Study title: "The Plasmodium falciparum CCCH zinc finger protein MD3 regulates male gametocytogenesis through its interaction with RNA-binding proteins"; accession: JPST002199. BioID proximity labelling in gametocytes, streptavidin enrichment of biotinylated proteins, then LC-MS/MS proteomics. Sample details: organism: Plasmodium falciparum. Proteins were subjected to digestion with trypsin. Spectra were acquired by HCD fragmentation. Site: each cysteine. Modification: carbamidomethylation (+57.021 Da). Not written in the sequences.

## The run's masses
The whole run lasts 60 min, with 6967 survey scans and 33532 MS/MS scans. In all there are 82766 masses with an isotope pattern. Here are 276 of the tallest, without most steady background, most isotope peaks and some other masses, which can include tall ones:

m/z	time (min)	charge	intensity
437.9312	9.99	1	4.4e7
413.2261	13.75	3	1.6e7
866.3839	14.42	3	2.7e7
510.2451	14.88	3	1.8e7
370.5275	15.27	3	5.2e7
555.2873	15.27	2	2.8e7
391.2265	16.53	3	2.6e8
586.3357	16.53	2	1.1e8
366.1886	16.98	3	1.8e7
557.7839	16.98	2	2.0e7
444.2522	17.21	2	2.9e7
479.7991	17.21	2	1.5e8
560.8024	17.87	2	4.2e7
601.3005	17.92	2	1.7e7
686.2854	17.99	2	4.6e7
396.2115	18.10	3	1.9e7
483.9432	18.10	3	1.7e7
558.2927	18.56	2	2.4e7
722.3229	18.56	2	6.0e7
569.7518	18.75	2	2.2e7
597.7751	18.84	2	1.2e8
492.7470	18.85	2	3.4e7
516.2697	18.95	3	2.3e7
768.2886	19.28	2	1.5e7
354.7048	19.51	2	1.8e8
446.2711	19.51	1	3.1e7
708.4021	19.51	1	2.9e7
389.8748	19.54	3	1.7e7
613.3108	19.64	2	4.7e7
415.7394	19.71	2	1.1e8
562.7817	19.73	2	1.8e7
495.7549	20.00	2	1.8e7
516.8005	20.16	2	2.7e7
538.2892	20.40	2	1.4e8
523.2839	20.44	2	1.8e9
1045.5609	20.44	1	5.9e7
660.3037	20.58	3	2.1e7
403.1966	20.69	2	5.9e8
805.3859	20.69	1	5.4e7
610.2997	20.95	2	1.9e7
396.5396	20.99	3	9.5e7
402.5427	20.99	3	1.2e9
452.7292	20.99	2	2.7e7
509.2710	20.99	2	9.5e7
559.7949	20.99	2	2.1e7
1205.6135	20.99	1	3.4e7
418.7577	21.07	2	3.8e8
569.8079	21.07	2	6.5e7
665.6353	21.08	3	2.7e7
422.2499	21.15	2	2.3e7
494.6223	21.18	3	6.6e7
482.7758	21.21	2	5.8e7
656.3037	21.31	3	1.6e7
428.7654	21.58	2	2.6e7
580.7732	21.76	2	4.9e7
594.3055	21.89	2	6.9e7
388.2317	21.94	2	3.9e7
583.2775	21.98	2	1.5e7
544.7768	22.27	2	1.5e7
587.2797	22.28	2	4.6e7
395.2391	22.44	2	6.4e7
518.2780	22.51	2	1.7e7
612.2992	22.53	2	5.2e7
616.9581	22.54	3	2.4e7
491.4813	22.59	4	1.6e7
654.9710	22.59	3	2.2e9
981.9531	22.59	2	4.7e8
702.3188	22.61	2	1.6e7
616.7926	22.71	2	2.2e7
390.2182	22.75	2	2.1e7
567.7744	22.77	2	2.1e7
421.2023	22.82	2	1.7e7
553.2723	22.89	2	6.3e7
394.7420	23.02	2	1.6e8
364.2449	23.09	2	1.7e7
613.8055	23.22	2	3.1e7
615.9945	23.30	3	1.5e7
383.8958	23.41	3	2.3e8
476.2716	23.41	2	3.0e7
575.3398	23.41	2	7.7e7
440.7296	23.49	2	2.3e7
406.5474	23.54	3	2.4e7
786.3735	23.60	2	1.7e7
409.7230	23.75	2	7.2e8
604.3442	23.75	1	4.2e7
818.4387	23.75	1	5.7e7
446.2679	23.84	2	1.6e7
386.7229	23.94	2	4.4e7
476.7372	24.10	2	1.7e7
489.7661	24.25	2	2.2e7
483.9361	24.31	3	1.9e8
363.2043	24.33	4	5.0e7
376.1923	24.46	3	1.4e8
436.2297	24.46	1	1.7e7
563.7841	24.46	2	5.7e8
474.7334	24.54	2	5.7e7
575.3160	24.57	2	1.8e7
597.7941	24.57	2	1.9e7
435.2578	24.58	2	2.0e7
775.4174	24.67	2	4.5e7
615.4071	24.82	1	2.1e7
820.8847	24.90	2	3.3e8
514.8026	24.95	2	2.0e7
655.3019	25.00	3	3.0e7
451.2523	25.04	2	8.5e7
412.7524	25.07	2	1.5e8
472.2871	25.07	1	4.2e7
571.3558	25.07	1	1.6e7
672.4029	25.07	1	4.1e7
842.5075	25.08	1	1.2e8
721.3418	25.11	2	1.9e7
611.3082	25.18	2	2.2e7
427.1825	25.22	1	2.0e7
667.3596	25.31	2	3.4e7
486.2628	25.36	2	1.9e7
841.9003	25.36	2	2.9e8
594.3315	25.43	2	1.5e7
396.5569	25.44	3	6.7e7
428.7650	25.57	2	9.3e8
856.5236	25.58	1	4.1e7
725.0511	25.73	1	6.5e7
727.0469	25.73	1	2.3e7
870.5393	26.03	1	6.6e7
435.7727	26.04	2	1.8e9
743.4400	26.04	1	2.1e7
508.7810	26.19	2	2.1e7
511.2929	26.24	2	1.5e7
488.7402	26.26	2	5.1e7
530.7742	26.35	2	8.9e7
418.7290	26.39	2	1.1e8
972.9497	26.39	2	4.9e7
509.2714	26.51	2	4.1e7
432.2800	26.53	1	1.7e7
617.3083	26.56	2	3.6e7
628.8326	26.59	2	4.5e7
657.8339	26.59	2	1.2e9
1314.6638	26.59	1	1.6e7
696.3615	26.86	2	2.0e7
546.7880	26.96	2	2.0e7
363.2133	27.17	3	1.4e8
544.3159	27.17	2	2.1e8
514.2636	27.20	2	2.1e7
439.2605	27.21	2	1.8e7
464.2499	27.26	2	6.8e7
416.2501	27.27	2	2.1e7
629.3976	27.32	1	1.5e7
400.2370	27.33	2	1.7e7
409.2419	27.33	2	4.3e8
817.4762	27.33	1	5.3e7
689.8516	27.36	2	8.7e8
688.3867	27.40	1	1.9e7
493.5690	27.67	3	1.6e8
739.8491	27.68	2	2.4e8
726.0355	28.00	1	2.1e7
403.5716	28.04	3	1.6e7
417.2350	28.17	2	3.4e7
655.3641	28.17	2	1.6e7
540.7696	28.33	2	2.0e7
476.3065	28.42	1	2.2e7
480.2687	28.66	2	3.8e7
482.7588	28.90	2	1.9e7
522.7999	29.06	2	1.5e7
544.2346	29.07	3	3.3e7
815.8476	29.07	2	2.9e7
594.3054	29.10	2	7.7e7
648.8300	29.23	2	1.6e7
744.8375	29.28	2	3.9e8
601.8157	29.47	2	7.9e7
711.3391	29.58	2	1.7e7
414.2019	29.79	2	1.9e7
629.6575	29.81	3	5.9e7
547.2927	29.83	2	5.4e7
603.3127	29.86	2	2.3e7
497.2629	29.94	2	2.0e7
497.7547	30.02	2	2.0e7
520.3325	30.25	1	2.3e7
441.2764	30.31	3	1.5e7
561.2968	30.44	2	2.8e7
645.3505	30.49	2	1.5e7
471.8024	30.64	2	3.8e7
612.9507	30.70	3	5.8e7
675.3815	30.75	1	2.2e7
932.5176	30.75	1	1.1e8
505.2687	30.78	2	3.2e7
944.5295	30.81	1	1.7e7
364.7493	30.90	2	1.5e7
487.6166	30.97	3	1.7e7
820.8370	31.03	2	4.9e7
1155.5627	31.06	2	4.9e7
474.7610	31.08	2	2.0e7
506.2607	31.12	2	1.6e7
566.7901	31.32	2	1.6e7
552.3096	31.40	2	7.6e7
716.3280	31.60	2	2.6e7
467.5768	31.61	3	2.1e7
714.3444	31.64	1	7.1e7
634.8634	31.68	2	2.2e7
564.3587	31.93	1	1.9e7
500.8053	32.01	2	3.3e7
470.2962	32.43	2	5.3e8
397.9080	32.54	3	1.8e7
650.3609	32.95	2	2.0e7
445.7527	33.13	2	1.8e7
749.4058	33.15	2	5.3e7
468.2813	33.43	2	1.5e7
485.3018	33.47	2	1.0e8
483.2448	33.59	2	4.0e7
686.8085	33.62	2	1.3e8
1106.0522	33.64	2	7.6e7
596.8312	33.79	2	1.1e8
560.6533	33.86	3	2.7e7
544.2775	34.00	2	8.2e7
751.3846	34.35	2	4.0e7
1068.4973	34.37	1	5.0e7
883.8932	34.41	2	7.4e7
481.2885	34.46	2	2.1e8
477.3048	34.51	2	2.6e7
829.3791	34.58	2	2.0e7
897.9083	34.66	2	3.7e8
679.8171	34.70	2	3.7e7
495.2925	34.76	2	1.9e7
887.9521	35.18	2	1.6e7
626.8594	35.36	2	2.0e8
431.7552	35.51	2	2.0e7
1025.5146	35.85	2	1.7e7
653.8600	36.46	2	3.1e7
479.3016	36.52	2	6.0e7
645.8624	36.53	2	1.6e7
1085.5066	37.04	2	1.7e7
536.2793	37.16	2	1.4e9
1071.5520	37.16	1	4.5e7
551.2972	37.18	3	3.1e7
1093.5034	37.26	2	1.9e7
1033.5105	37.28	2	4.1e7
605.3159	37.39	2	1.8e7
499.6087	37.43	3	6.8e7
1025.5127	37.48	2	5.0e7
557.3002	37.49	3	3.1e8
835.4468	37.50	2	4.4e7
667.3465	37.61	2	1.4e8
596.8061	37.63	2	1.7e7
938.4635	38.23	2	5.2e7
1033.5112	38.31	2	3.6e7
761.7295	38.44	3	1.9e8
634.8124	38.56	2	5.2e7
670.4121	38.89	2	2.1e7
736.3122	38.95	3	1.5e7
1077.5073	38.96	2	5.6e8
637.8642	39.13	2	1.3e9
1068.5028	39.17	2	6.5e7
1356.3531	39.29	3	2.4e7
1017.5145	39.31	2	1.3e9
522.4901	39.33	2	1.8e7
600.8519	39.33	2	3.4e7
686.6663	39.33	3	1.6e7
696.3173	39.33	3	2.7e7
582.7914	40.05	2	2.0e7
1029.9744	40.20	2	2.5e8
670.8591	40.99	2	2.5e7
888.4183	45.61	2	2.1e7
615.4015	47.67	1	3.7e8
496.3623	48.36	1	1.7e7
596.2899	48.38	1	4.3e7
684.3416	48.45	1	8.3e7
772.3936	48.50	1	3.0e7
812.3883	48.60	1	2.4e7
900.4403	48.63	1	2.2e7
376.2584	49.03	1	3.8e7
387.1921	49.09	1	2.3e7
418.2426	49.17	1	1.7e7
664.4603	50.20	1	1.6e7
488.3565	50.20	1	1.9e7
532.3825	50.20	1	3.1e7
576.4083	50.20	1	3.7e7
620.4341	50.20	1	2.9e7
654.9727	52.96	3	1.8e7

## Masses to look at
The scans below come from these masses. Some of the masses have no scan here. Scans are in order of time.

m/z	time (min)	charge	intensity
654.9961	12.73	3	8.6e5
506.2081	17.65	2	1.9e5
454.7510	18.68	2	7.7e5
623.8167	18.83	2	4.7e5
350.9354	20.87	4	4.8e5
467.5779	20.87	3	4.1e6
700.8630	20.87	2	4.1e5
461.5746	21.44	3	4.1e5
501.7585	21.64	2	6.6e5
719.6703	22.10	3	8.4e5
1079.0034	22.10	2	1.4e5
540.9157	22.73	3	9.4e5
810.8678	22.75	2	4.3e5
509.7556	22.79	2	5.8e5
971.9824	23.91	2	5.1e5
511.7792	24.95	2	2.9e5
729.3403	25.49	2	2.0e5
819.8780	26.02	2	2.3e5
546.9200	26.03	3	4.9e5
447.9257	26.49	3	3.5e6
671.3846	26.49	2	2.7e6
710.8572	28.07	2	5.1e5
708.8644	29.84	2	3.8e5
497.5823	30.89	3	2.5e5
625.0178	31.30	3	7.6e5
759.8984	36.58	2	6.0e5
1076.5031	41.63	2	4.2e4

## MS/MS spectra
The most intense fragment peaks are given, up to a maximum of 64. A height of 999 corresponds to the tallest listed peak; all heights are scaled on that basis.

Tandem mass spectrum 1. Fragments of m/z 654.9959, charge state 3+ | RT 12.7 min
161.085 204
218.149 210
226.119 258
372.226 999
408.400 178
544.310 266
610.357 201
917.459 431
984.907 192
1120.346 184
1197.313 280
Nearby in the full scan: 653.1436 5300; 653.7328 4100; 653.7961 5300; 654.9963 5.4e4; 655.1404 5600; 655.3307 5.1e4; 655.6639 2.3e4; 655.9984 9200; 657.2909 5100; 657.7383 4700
First choice: KVDSTSADNKSTNAATPGAK
Est. probability: 60%
Other possibilities: something else, 40%
Identified fragments:
m/z 218.149: y2
m/z 226.119: internal-PGA
m/z 372.226: y4
m/z 544.310: y6
m/z 917.459: y10

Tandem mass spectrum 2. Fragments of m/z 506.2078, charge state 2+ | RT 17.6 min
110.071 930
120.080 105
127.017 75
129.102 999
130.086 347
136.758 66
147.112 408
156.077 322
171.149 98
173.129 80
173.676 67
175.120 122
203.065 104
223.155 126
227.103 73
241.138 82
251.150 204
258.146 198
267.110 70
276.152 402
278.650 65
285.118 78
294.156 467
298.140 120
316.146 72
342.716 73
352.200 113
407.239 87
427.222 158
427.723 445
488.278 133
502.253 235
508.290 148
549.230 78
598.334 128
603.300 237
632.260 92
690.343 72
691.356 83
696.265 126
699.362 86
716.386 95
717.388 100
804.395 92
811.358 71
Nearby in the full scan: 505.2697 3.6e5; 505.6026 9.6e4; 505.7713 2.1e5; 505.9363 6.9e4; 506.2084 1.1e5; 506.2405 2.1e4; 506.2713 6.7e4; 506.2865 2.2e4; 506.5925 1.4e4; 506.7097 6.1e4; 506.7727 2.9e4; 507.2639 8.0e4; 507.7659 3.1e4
First choice: DSIM[Oxidation]YTEH
Est. probability: 80%
Other possibilities: something else, 20%
Identified fragments:
m/z 110.071: immonium H
m/z 156.077: y1
m/z 203.065: b2
m/z 267.110: y2-H2O
m/z 285.118: y2
m/z 298.140: b3-H2O
m/z 316.146: b3
m/z 549.230: y4
m/z 696.265: y5

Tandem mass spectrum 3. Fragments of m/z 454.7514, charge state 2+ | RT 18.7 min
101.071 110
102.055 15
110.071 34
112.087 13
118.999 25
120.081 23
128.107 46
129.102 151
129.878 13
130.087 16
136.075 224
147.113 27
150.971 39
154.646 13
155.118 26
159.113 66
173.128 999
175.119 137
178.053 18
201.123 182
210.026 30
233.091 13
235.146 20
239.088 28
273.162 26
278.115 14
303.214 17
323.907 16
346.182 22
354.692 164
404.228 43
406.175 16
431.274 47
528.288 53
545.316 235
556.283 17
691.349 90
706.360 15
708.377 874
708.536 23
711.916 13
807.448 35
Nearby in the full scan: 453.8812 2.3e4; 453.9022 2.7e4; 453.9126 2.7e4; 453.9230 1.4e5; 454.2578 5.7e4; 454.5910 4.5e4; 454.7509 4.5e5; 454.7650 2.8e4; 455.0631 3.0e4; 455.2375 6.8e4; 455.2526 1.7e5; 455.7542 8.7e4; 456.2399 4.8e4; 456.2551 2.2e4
First choice: TVYNQKR
Est. probability: 99%
Identified fragments:
m/z 101.071: immonium Q
m/z 112.087: immonium R-NH3
m/z 136.075: immonium Y
m/z 173.128: a2
m/z 175.119: y1
m/z 201.123: b2
m/z 273.162: y4^2+
m/z 278.115: internal-YN
m/z 303.214: y2
m/z 354.692: y5^2+
m/z 404.228: y6^2+
m/z 406.175: internal-YNQ
m/z 431.274: y3
m/z 528.288: y4-NH3
m/z 545.316: y4
m/z 691.349: y5-NH3
m/z 708.377: y5
m/z 807.448: y6

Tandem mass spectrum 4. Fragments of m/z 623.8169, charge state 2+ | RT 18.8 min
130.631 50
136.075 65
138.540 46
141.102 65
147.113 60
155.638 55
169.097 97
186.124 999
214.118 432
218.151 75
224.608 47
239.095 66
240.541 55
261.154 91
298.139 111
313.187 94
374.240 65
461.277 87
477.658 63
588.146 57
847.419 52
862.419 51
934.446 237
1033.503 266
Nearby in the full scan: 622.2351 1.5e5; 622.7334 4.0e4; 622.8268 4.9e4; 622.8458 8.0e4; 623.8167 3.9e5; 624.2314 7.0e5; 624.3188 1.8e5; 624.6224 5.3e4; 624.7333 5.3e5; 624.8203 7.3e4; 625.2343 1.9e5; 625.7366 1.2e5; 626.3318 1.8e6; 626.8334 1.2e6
First choice: NVVSEEQSINK
Est. probability: 99%
Identified fragments:
m/z 147.113: y1
m/z 186.124: a2
m/z 214.118: b2
m/z 261.154: y2
m/z 313.187: b3
m/z 374.240: y3
m/z 461.277: y4
m/z 847.419: y7
m/z 934.446: y8
m/z 1033.503: y9

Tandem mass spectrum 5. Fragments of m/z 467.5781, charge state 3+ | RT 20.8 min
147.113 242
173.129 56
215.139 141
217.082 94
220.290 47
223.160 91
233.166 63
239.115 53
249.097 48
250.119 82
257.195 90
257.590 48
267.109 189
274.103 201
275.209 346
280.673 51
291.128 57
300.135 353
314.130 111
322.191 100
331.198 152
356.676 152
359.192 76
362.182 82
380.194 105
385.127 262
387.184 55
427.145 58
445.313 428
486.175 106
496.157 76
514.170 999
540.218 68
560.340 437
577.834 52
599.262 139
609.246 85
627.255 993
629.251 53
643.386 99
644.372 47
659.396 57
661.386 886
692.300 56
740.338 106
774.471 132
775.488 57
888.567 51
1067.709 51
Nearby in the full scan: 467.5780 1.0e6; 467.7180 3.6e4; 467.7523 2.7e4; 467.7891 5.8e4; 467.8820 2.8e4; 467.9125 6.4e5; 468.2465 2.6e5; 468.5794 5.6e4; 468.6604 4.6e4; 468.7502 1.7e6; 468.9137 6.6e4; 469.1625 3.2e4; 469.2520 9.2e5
First choice: SCHELITDGLKK
Est. probability: 99%
Identified fragments:
m/z 147.113: y1
m/z 215.139: internal-IT
m/z 217.082: internal-TD
m/z 223.160: y4^2+
m/z 239.115: internal-HE-CO
m/z 249.097: internal-HE-H2O
m/z 257.195: y2-H2O
m/z 257.590: b4^2+
m/z 267.109: internal-HE
m/z 274.103: internal-TDG
m/z 275.209: y2
m/z 280.673: y5^2+
m/z 314.130: b5^2+
m/z 322.191: y6-H2O^2+
m/z 331.198: y6^2+
m/z 362.182: internal-HEL-H2O
m/z 380.194: internal-HEL
m/z 385.127: b3
m/z 387.184: internal-ITDG
m/z 445.313: y4
m/z 486.175: a4
m/z 496.157: b4-H2O
m/z 514.170: b4
m/z 560.340: y5
m/z 599.262: a5
m/z 609.246: b5-H2O
m/z 627.255: b5
m/z 661.386: y6
m/z 740.338: b6
m/z 774.471: y7

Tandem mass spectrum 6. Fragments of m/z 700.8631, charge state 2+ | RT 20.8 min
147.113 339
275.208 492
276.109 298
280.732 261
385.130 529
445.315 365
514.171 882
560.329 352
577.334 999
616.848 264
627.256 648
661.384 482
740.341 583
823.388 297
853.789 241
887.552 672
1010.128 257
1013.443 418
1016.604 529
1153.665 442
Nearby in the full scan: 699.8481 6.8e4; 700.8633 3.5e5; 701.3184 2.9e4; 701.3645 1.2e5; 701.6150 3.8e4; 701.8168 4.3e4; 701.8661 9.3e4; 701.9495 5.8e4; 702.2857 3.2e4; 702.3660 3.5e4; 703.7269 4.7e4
Same neutral mass as scan 5, in a different charge state and at about the same time. Recurring here: that scan's b3, b4, b5, b6, y1, y2, y4 and y6.
First choice: SCHELITDGLKK
Est. probability: 99%
Identified fragments:
m/z 147.113: y1
m/z 275.208: y2
m/z 385.130: b3
m/z 445.315: y4
m/z 514.171: b4
m/z 577.334: y10^2+
m/z 627.256: b5
m/z 661.384: y6
m/z 740.341: b6
m/z 823.388: b7-H2O
m/z 887.552: y8
m/z 1013.443: b9
m/z 1016.604: y9
m/z 1153.665: y10

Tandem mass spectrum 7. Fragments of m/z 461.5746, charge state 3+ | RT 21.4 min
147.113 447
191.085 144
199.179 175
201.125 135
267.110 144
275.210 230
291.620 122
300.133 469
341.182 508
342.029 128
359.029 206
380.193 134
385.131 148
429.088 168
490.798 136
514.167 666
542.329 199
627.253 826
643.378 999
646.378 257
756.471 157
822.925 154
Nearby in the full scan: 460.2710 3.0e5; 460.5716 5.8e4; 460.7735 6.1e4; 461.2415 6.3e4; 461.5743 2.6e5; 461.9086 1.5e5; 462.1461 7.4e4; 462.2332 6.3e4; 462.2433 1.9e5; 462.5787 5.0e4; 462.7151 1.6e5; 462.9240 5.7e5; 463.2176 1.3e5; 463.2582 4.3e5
Compared with scan 6, this peptide measures about 18.01 Da lighter. The peaks in common include scan 6's b3, b4, b5, y1 and y2. Moved by the same mass: that scan's y6 to 643.378.
First choice: SCHELITD[Dehydrated]GLKK
Est. probability: 80%
Other possibilities: something else, 20%
Identified fragments:
m/z 147.113: y1
m/z 267.110: internal-HE
m/z 275.210: y2
m/z 380.193: internal-HEL
m/z 385.131: b3
m/z 490.798: y9-H2O^2+
m/z 514.167: b4
m/z 542.329: y5
m/z 627.253: b5
m/z 643.378: y6
m/z 756.471: y7

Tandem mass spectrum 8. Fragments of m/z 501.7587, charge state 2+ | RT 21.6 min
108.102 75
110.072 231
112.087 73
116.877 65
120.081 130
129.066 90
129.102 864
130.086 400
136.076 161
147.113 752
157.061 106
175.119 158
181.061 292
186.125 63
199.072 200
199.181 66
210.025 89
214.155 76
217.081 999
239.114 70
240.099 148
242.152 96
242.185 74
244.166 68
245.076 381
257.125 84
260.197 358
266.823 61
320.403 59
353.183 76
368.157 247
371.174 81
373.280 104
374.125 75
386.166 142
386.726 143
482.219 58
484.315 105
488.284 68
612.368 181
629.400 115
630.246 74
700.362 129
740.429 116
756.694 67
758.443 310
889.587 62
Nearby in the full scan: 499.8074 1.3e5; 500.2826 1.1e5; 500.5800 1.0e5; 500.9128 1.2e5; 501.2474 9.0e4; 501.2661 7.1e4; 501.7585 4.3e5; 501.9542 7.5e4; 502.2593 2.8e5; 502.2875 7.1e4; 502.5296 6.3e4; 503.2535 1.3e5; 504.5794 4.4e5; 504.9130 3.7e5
First choice: DEEQQILK
Est. probability: 98%
Identified fragments:
m/z 129.102: y1-H2O
m/z 130.086: y1-NH3
m/z 147.113: y1
m/z 214.155: internal-QI-CO
m/z 217.081: a2
m/z 242.152: internal-QI
m/z 242.185: y2-H2O
m/z 245.076: b2
m/z 257.125: internal-QQ
m/z 260.197: y2
m/z 368.157: internal-EQQ-H2O
m/z 373.280: y3
m/z 374.125: b3
m/z 386.166: internal-EQQ
m/z 484.315: y4-NH3
m/z 612.368: y5-NH3
m/z 629.400: y5
m/z 630.246: b5
m/z 740.429: y6-H2O
m/z 758.443: y6

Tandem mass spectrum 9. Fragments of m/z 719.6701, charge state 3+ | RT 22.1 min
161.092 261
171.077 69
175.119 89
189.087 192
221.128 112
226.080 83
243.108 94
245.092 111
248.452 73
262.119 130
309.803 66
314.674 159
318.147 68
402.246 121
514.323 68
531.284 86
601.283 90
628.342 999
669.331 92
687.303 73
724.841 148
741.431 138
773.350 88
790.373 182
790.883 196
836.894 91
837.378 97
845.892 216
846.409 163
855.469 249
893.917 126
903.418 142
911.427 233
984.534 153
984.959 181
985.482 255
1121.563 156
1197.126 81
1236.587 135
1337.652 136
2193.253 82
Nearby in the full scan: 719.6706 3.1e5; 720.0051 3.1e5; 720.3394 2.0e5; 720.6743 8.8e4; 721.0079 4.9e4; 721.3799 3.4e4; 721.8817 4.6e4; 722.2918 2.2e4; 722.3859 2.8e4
First choice: STFNQNQTDHENLPEQVR
Est. probability: 99%
Identified fragments:
m/z 161.092: a2
m/z 171.077: b2-H2O
m/z 175.119: y1
m/z 189.087: b2
m/z 243.108: internal-NQ
m/z 262.119: internal-FN
m/z 314.674: y5^2+
m/z 318.147: b3-H2O
m/z 402.246: y3
m/z 531.284: y4
m/z 628.342: y5
m/z 669.331: y11^2+
m/z 724.841: y12-NH3^2+
m/z 741.431: y6
m/z 790.373: y13^2+
m/z 845.892: y14-NH3^2+
m/z 855.469: y7
m/z 911.427: y15^2+
m/z 984.959: y16^2+
m/z 1121.563: y9
m/z 1236.587: y10
m/z 1337.652: y11

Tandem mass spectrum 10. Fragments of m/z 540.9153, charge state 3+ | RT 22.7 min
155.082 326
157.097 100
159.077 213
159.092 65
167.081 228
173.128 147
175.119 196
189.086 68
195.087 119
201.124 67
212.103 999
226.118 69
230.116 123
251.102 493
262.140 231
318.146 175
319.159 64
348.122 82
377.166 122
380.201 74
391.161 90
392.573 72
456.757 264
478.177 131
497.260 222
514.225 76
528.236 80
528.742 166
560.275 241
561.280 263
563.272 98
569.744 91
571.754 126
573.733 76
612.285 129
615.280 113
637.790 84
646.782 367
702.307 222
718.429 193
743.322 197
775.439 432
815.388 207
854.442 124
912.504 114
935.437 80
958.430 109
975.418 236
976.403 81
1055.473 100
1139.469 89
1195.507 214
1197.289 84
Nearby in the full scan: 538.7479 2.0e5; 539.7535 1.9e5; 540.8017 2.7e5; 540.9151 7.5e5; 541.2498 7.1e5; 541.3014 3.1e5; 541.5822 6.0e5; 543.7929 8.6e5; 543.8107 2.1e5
First choice: GTAVPGYCLSTHDDK
Est. probability: 99%
Identified fragments:
m/z 159.077: b2
m/z 189.086: y3^2+
m/z 212.103: b3-H2O
m/z 230.116: b3
m/z 262.140: y2
m/z 318.146: internal-PGY
m/z 377.166: y3
m/z 478.177: internal-PGYC
m/z 514.225: y4
m/z 569.744: y9^2+
m/z 615.280: y5
m/z 646.782: y11^2+
m/z 702.307: y6
m/z 815.388: y7
m/z 975.418: y8
m/z 1195.507: y10

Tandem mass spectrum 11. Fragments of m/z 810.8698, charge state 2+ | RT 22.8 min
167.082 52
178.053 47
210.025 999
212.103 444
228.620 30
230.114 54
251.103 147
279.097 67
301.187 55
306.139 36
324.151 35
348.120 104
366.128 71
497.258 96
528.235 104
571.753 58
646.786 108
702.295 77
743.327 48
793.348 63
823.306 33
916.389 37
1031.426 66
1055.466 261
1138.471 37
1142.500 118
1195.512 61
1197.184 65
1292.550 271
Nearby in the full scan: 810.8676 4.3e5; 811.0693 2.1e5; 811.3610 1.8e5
The same neutral mass as scan 10, in a different charge state and at about the same time. Shared peaks include that scan's b3, y6, y10 and y11^2+.
First choice: GTAVPGYCLSTHDDK
Est. probability: 90%
Identified fragments:
m/z 212.103: b3-H2O
m/z 230.114: b3
m/z 646.786: y11^2+
m/z 702.295: y6
m/z 1138.471: y9
m/z 1195.512: y10
m/z 1292.550: y11

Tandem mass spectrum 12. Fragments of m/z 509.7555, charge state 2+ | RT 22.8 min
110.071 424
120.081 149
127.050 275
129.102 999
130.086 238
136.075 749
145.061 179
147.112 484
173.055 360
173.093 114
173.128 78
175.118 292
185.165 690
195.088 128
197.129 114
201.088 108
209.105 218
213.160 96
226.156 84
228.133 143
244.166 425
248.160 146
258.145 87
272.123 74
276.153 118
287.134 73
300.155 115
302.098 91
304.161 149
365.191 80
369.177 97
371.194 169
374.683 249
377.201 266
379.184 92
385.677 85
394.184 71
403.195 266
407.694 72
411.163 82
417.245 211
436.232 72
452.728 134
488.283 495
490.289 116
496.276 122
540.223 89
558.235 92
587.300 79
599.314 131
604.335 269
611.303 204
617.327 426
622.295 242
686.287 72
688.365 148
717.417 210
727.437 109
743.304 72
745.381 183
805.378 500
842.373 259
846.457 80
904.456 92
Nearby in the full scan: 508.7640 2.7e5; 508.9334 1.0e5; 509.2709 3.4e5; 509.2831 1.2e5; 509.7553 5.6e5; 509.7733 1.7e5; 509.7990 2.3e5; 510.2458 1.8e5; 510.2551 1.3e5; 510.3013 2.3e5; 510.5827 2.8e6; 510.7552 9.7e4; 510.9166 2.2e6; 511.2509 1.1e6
First choice: GDELNLTEK
Est. probability: 99%
Identified fragments:
m/z 129.102: y1-H2O
m/z 130.086: y1-NH3
m/z 145.061: a2
m/z 147.112: y1
m/z 173.055: b2
m/z 258.145: y2-H2O
m/z 276.153: y2
m/z 302.098: b3
m/z 377.201: y3
m/z 490.289: y4
m/z 587.300: y5-NH3
m/z 604.335: y5
m/z 717.417: y6
m/z 846.457: y7

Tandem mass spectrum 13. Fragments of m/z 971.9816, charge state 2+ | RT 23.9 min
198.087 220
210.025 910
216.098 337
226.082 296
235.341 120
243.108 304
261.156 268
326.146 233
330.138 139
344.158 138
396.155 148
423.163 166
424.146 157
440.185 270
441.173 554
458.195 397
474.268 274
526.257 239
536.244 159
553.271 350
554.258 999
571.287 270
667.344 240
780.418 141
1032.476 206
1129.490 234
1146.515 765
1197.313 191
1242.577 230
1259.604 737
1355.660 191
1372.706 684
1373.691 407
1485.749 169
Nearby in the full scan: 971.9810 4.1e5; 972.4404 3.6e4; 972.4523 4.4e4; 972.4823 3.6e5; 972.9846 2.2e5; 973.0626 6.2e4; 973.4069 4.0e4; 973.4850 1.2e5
First choice: QNTNIIINTNNNDNVNK
Est. probability: 99%
Identified fragments:
m/z 198.087: internal-NT-H2O
m/z 216.098: internal-NT
m/z 226.082: b2-NH3
m/z 243.108: b2
m/z 261.156: y2
m/z 326.146: b3-H2O
m/z 344.158: b3
m/z 440.185: b4-H2O
m/z 441.173: b4-NH3
m/z 458.195: b4
m/z 474.268: y4
m/z 553.271: b5-H2O
m/z 554.258: b5-NH3
m/z 571.287: b5
m/z 667.344: b6-NH3
m/z 780.418: b7-NH3
m/z 1032.476: y9
m/z 1129.490: y10-NH3
m/z 1146.515: y10
m/z 1242.577: y11-NH3
m/z 1259.604: y11
m/z 1355.660: y12-NH3
m/z 1372.706: y12
m/z 1485.749: y13

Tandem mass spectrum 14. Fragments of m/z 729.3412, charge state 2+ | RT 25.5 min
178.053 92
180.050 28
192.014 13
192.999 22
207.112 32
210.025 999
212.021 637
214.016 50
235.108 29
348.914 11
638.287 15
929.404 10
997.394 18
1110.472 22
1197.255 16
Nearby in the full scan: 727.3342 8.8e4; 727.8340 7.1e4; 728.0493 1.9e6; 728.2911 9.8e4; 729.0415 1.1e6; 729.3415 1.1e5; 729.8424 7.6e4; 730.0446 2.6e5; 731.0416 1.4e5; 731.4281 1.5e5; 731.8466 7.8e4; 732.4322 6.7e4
First choice: SFIIEDSNSSSSGK
Est. probability: 60%
Other possibilities: something else, 40%
Identified fragments:
m/z 207.112: a2
m/z 235.108: b2
m/z 997.394: y10
m/z 1110.472: y11

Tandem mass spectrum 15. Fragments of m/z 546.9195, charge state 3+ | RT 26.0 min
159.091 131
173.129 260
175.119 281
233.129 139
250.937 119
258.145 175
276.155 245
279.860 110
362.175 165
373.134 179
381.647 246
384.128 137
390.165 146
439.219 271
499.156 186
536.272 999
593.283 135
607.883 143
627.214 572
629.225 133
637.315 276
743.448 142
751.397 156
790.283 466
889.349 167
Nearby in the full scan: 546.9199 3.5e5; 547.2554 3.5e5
First choice: MDHDQYVITPYEK
Est. probability: 99%
Identified fragments:
m/z 258.145: y2-H2O
m/z 276.155: y2
m/z 384.128: b3
m/z 390.165: internal-PYE
m/z 439.219: y3
m/z 499.156: b4
m/z 536.272: y4
m/z 627.214: b5
m/z 637.315: y5
m/z 790.283: b6
m/z 889.349: b7

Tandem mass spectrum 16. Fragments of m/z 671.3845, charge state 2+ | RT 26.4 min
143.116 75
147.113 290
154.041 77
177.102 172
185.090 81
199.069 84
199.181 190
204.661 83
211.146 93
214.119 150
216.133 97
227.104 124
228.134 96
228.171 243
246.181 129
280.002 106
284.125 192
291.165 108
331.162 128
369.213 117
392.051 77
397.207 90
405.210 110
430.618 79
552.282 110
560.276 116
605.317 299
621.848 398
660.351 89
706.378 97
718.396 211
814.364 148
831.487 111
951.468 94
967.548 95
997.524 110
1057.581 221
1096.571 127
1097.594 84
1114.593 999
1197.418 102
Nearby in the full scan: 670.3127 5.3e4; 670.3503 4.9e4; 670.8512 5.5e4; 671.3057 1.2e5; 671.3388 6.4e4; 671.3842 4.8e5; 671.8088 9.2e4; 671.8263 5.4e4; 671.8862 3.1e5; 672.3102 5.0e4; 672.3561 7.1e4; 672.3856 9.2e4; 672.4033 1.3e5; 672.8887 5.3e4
First choice: VKGPEIITEEVK
Est. probability: 99%
Identified fragments:
m/z 147.113: y1
m/z 211.146: b2-NH3
m/z 227.104: internal-PE
m/z 228.171: b2
m/z 246.181: y2
m/z 284.125: internal-GPE
m/z 397.207: internal-GPEI
m/z 605.317: y5
m/z 621.848: y11^2+
m/z 718.396: y6
m/z 831.487: y7
m/z 967.548: b9
m/z 1057.581: y9
m/z 1096.571: b10
m/z 1097.594: y10-NH3
m/z 1114.593: y10

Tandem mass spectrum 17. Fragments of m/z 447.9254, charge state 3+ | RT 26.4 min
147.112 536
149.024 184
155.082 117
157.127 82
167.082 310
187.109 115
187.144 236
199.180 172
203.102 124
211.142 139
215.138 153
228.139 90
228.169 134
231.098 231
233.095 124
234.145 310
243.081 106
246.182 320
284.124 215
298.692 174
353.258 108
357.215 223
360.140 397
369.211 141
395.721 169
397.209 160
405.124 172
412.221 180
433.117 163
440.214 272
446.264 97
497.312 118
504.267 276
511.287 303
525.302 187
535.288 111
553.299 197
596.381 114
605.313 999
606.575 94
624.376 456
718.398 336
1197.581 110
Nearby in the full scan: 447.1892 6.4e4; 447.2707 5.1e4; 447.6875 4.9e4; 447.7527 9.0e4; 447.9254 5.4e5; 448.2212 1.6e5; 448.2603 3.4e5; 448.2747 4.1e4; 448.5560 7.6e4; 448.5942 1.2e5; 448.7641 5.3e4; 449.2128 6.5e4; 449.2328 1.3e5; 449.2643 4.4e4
Same neutral mass as scan 16, at another charge and at about the same time. Recurring here: scan 16's b2, y1, y2, y5 and y6.
First choice: VKGPEIITEEVK
Est. probability: 99%
Identified fragments:
m/z 147.112: y1
m/z 155.082: internal-GP
m/z 187.144: internal-IT-CO
m/z 203.102: internal-TE-CO
m/z 211.142: b2-NH3
m/z 215.138: internal-IT
m/z 228.169: b2
m/z 231.098: internal-TE
m/z 246.182: y2
m/z 284.124: internal-GPE
m/z 357.215: y3-H2O
m/z 360.140: internal-TEE
m/z 397.209: internal-GPEI
m/z 412.221: internal-KGPE
m/z 504.267: y4
m/z 511.287: b5
m/z 605.313: y5
m/z 624.376: b6
m/z 718.398: y6

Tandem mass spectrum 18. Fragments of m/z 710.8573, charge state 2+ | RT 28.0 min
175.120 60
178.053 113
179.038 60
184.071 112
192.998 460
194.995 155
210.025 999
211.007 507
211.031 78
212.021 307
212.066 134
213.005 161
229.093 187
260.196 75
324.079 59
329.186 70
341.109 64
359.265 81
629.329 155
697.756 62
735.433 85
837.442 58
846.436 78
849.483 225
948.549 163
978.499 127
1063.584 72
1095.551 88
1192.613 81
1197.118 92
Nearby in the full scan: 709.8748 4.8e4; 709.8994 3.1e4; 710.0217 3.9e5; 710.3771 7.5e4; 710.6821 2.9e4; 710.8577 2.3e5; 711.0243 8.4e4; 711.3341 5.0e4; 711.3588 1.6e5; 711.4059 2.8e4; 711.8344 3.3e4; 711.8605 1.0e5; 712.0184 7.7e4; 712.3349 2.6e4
First choice: NNEDVNYNVVLK
Est. probability: 99%
Identified fragments:
m/z 212.066: b2-NH3
m/z 229.093: b2
m/z 260.196: y2
m/z 341.109: b3-NH3
m/z 359.265: y3
m/z 735.433: y6
m/z 849.483: y7
m/z 948.549: y8
m/z 1063.584: y9
m/z 1192.613: y10

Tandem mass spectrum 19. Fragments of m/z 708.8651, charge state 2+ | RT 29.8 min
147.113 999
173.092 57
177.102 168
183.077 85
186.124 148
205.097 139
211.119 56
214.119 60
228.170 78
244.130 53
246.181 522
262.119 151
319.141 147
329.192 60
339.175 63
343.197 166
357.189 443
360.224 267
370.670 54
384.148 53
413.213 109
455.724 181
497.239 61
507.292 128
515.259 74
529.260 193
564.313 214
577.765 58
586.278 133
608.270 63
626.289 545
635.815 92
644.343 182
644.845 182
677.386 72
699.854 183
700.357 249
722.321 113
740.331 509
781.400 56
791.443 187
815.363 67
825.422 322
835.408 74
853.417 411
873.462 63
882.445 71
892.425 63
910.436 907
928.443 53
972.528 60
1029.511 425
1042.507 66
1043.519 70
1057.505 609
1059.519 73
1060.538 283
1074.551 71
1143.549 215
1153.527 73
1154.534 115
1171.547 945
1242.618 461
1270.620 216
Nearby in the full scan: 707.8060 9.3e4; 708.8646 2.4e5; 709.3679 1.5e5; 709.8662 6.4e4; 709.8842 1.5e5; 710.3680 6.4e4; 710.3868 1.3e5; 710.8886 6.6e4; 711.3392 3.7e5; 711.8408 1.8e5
First choice: EARPGDNIGFNVK
Est. probability: 99%
Identified fragments:
m/z 147.113: y1
m/z 173.092: a2
m/z 177.102: internal-GF-CO
m/z 183.077: b2-H2O
m/z 186.124: internal-NV-CO
m/z 205.097: internal-GF
m/z 214.119: internal-NV
m/z 228.170: y2-H2O
m/z 246.181: y2
m/z 262.119: internal-FN
m/z 319.141: internal-GFN
m/z 329.192: a3
m/z 339.175: b3-H2O
m/z 343.197: y3-NH3
m/z 357.189: b3
m/z 360.224: y3
m/z 370.670: b7^2+
m/z 384.148: internal-PGDN
m/z 455.724: b9^2+
m/z 497.239: internal-PGDNI
m/z 507.292: y4
m/z 529.260: b10^2+
m/z 564.313: y5
m/z 577.765: b11-NH3^2+
m/z 586.278: b11^2+
m/z 626.289: b6
m/z 635.815: b12^2+
m/z 644.343: y12^2+
m/z 644.845: y12^2+ M+1
m/z 699.854: prec-H2O^2+
m/z 700.357: prec-NH3^2+
m/z 722.321: b7-H2O
m/z 740.331: b7
m/z 791.443: y7
m/z 825.422: a8
m/z 835.408: b8-H2O
m/z 853.417: b8
m/z 882.445: a9
m/z 892.425: b9-H2O
m/z 910.436: b9
m/z 1029.511: a10
m/z 1043.519: y10-NH3
m/z 1057.505: b10
m/z 1060.538: y10
m/z 1143.549: a11
m/z 1153.527: b11-H2O
m/z 1171.547: b11
m/z 1242.618: a12
m/z 1270.620: b12

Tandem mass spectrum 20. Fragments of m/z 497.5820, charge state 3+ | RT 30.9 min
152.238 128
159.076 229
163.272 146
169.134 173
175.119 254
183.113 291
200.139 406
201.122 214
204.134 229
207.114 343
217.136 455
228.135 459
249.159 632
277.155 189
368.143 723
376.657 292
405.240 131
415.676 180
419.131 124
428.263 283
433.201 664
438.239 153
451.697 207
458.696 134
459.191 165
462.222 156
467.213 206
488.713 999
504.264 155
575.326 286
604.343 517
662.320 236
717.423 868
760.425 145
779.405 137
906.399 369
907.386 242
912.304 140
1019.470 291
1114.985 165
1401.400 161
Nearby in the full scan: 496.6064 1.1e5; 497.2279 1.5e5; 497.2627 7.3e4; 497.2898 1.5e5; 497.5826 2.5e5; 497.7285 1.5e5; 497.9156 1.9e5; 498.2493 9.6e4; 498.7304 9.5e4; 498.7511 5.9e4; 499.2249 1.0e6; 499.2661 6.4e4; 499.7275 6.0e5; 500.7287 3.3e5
First choice: INIMIDESHFSGK
Est. probability: 90%
Identified fragments:
m/z 200.139: a2
m/z 204.134: y2
m/z 228.135: b2
m/z 438.239: y4
m/z 662.320: y6
m/z 906.399: y8
m/z 1019.470: y9

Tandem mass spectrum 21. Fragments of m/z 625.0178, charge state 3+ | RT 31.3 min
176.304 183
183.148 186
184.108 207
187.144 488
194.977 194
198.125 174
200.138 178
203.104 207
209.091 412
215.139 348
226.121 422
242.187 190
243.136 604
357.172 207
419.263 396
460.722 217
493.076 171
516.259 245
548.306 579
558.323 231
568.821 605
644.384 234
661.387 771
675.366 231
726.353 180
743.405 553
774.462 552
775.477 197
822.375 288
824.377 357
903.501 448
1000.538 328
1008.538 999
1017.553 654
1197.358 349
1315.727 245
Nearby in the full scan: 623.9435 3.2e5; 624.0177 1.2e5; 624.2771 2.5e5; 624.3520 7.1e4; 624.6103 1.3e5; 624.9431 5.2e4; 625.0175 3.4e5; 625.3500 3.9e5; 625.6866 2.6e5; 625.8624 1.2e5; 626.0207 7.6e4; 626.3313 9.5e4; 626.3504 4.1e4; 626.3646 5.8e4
First choice: NKTTIANINELIEGSKK
Est. probability: 99%
Identified fragments:
m/z 187.144: internal-TI-CO
m/z 203.104: internal-TT
m/z 215.139: internal-TI
m/z 226.121: b2-NH3
m/z 243.136: internal-EL
m/z 419.263: y4
m/z 548.306: y5
m/z 558.323: b5
m/z 661.387: y6
m/z 743.405: b7
m/z 774.462: y7
m/z 903.501: y8
m/z 1000.538: y9-NH3
m/z 1017.553: y9
m/z 1315.727: y12

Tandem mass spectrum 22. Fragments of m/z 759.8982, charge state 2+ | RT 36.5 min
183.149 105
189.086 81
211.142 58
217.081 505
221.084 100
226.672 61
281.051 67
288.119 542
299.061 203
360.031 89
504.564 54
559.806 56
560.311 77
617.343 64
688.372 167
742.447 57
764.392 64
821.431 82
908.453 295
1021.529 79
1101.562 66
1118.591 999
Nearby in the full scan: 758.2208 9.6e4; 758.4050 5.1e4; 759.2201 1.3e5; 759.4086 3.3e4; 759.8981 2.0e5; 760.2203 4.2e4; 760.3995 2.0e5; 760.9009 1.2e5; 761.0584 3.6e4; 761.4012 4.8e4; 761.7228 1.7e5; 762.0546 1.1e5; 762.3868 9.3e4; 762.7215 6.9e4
First choice: SEALPLSGFATVGNR
Est. probability: 99%
Identified fragments:
m/z 183.149: internal-LP-CO
m/z 189.086: a2
m/z 211.142: internal-LP
m/z 217.081: b2
m/z 288.119: b3
m/z 559.806: y11^2+
m/z 560.311: y11^2+ M+1
m/z 617.343: y6
m/z 764.392: y7
m/z 821.431: y8
m/z 908.453: y9
m/z 1021.529: y10
m/z 1101.562: y11-NH3
m/z 1118.591: y11

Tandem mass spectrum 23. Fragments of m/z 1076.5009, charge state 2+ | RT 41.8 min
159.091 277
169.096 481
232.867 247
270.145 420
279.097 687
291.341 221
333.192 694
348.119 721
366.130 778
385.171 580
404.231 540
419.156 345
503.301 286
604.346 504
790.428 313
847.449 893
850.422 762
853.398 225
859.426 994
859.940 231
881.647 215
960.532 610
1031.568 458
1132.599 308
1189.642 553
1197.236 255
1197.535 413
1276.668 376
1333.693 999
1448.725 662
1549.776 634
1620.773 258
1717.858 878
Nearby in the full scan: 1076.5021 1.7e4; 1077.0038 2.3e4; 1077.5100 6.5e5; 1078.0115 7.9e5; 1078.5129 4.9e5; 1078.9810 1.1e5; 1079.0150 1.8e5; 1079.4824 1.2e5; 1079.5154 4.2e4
First choice: unassigned

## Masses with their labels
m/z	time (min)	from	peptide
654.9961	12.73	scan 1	KVDSTSADNKSTNAATPGAK (uncertain)
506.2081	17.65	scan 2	DSIM[Oxidation]YTEH (uncertain)
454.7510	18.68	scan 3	TVYNQKR
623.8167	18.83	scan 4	NVVSEEQSINK
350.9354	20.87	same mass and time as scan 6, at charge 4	SCHELITDGLKK
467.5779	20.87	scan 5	SCHELITDGLKK
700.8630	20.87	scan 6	SCHELITDGLKK
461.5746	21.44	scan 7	SCHELITD[Dehydrated]GLKK (uncertain)
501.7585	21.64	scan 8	DEEQQILK
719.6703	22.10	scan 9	STFNQNQTDHENLPEQVR
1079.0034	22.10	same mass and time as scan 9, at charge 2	STFNQNQTDHENLPEQVR
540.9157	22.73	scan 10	GTAVPGYCLSTHDDK
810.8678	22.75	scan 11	GTAVPGYCLSTHDDK
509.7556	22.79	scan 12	GDELNLTEK
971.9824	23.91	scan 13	QNTNIIINTNNNDNVNK
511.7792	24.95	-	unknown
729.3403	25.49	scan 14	SFIIEDSNSSSSGK (uncertain)
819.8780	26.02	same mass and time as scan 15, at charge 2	MDHDQYVITPYEK
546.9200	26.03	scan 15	MDHDQYVITPYEK
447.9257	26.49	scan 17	VKGPEIITEEVK
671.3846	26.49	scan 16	VKGPEIITEEVK
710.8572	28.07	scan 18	NNEDVNYNVVLK
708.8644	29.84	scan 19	EARPGDNIGFNVK
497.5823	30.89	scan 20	INIMIDESHFSGK
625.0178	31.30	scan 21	NKTTIANINELIEGSKK
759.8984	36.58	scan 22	SEALPLSGFATVGNR
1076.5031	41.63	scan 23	unknown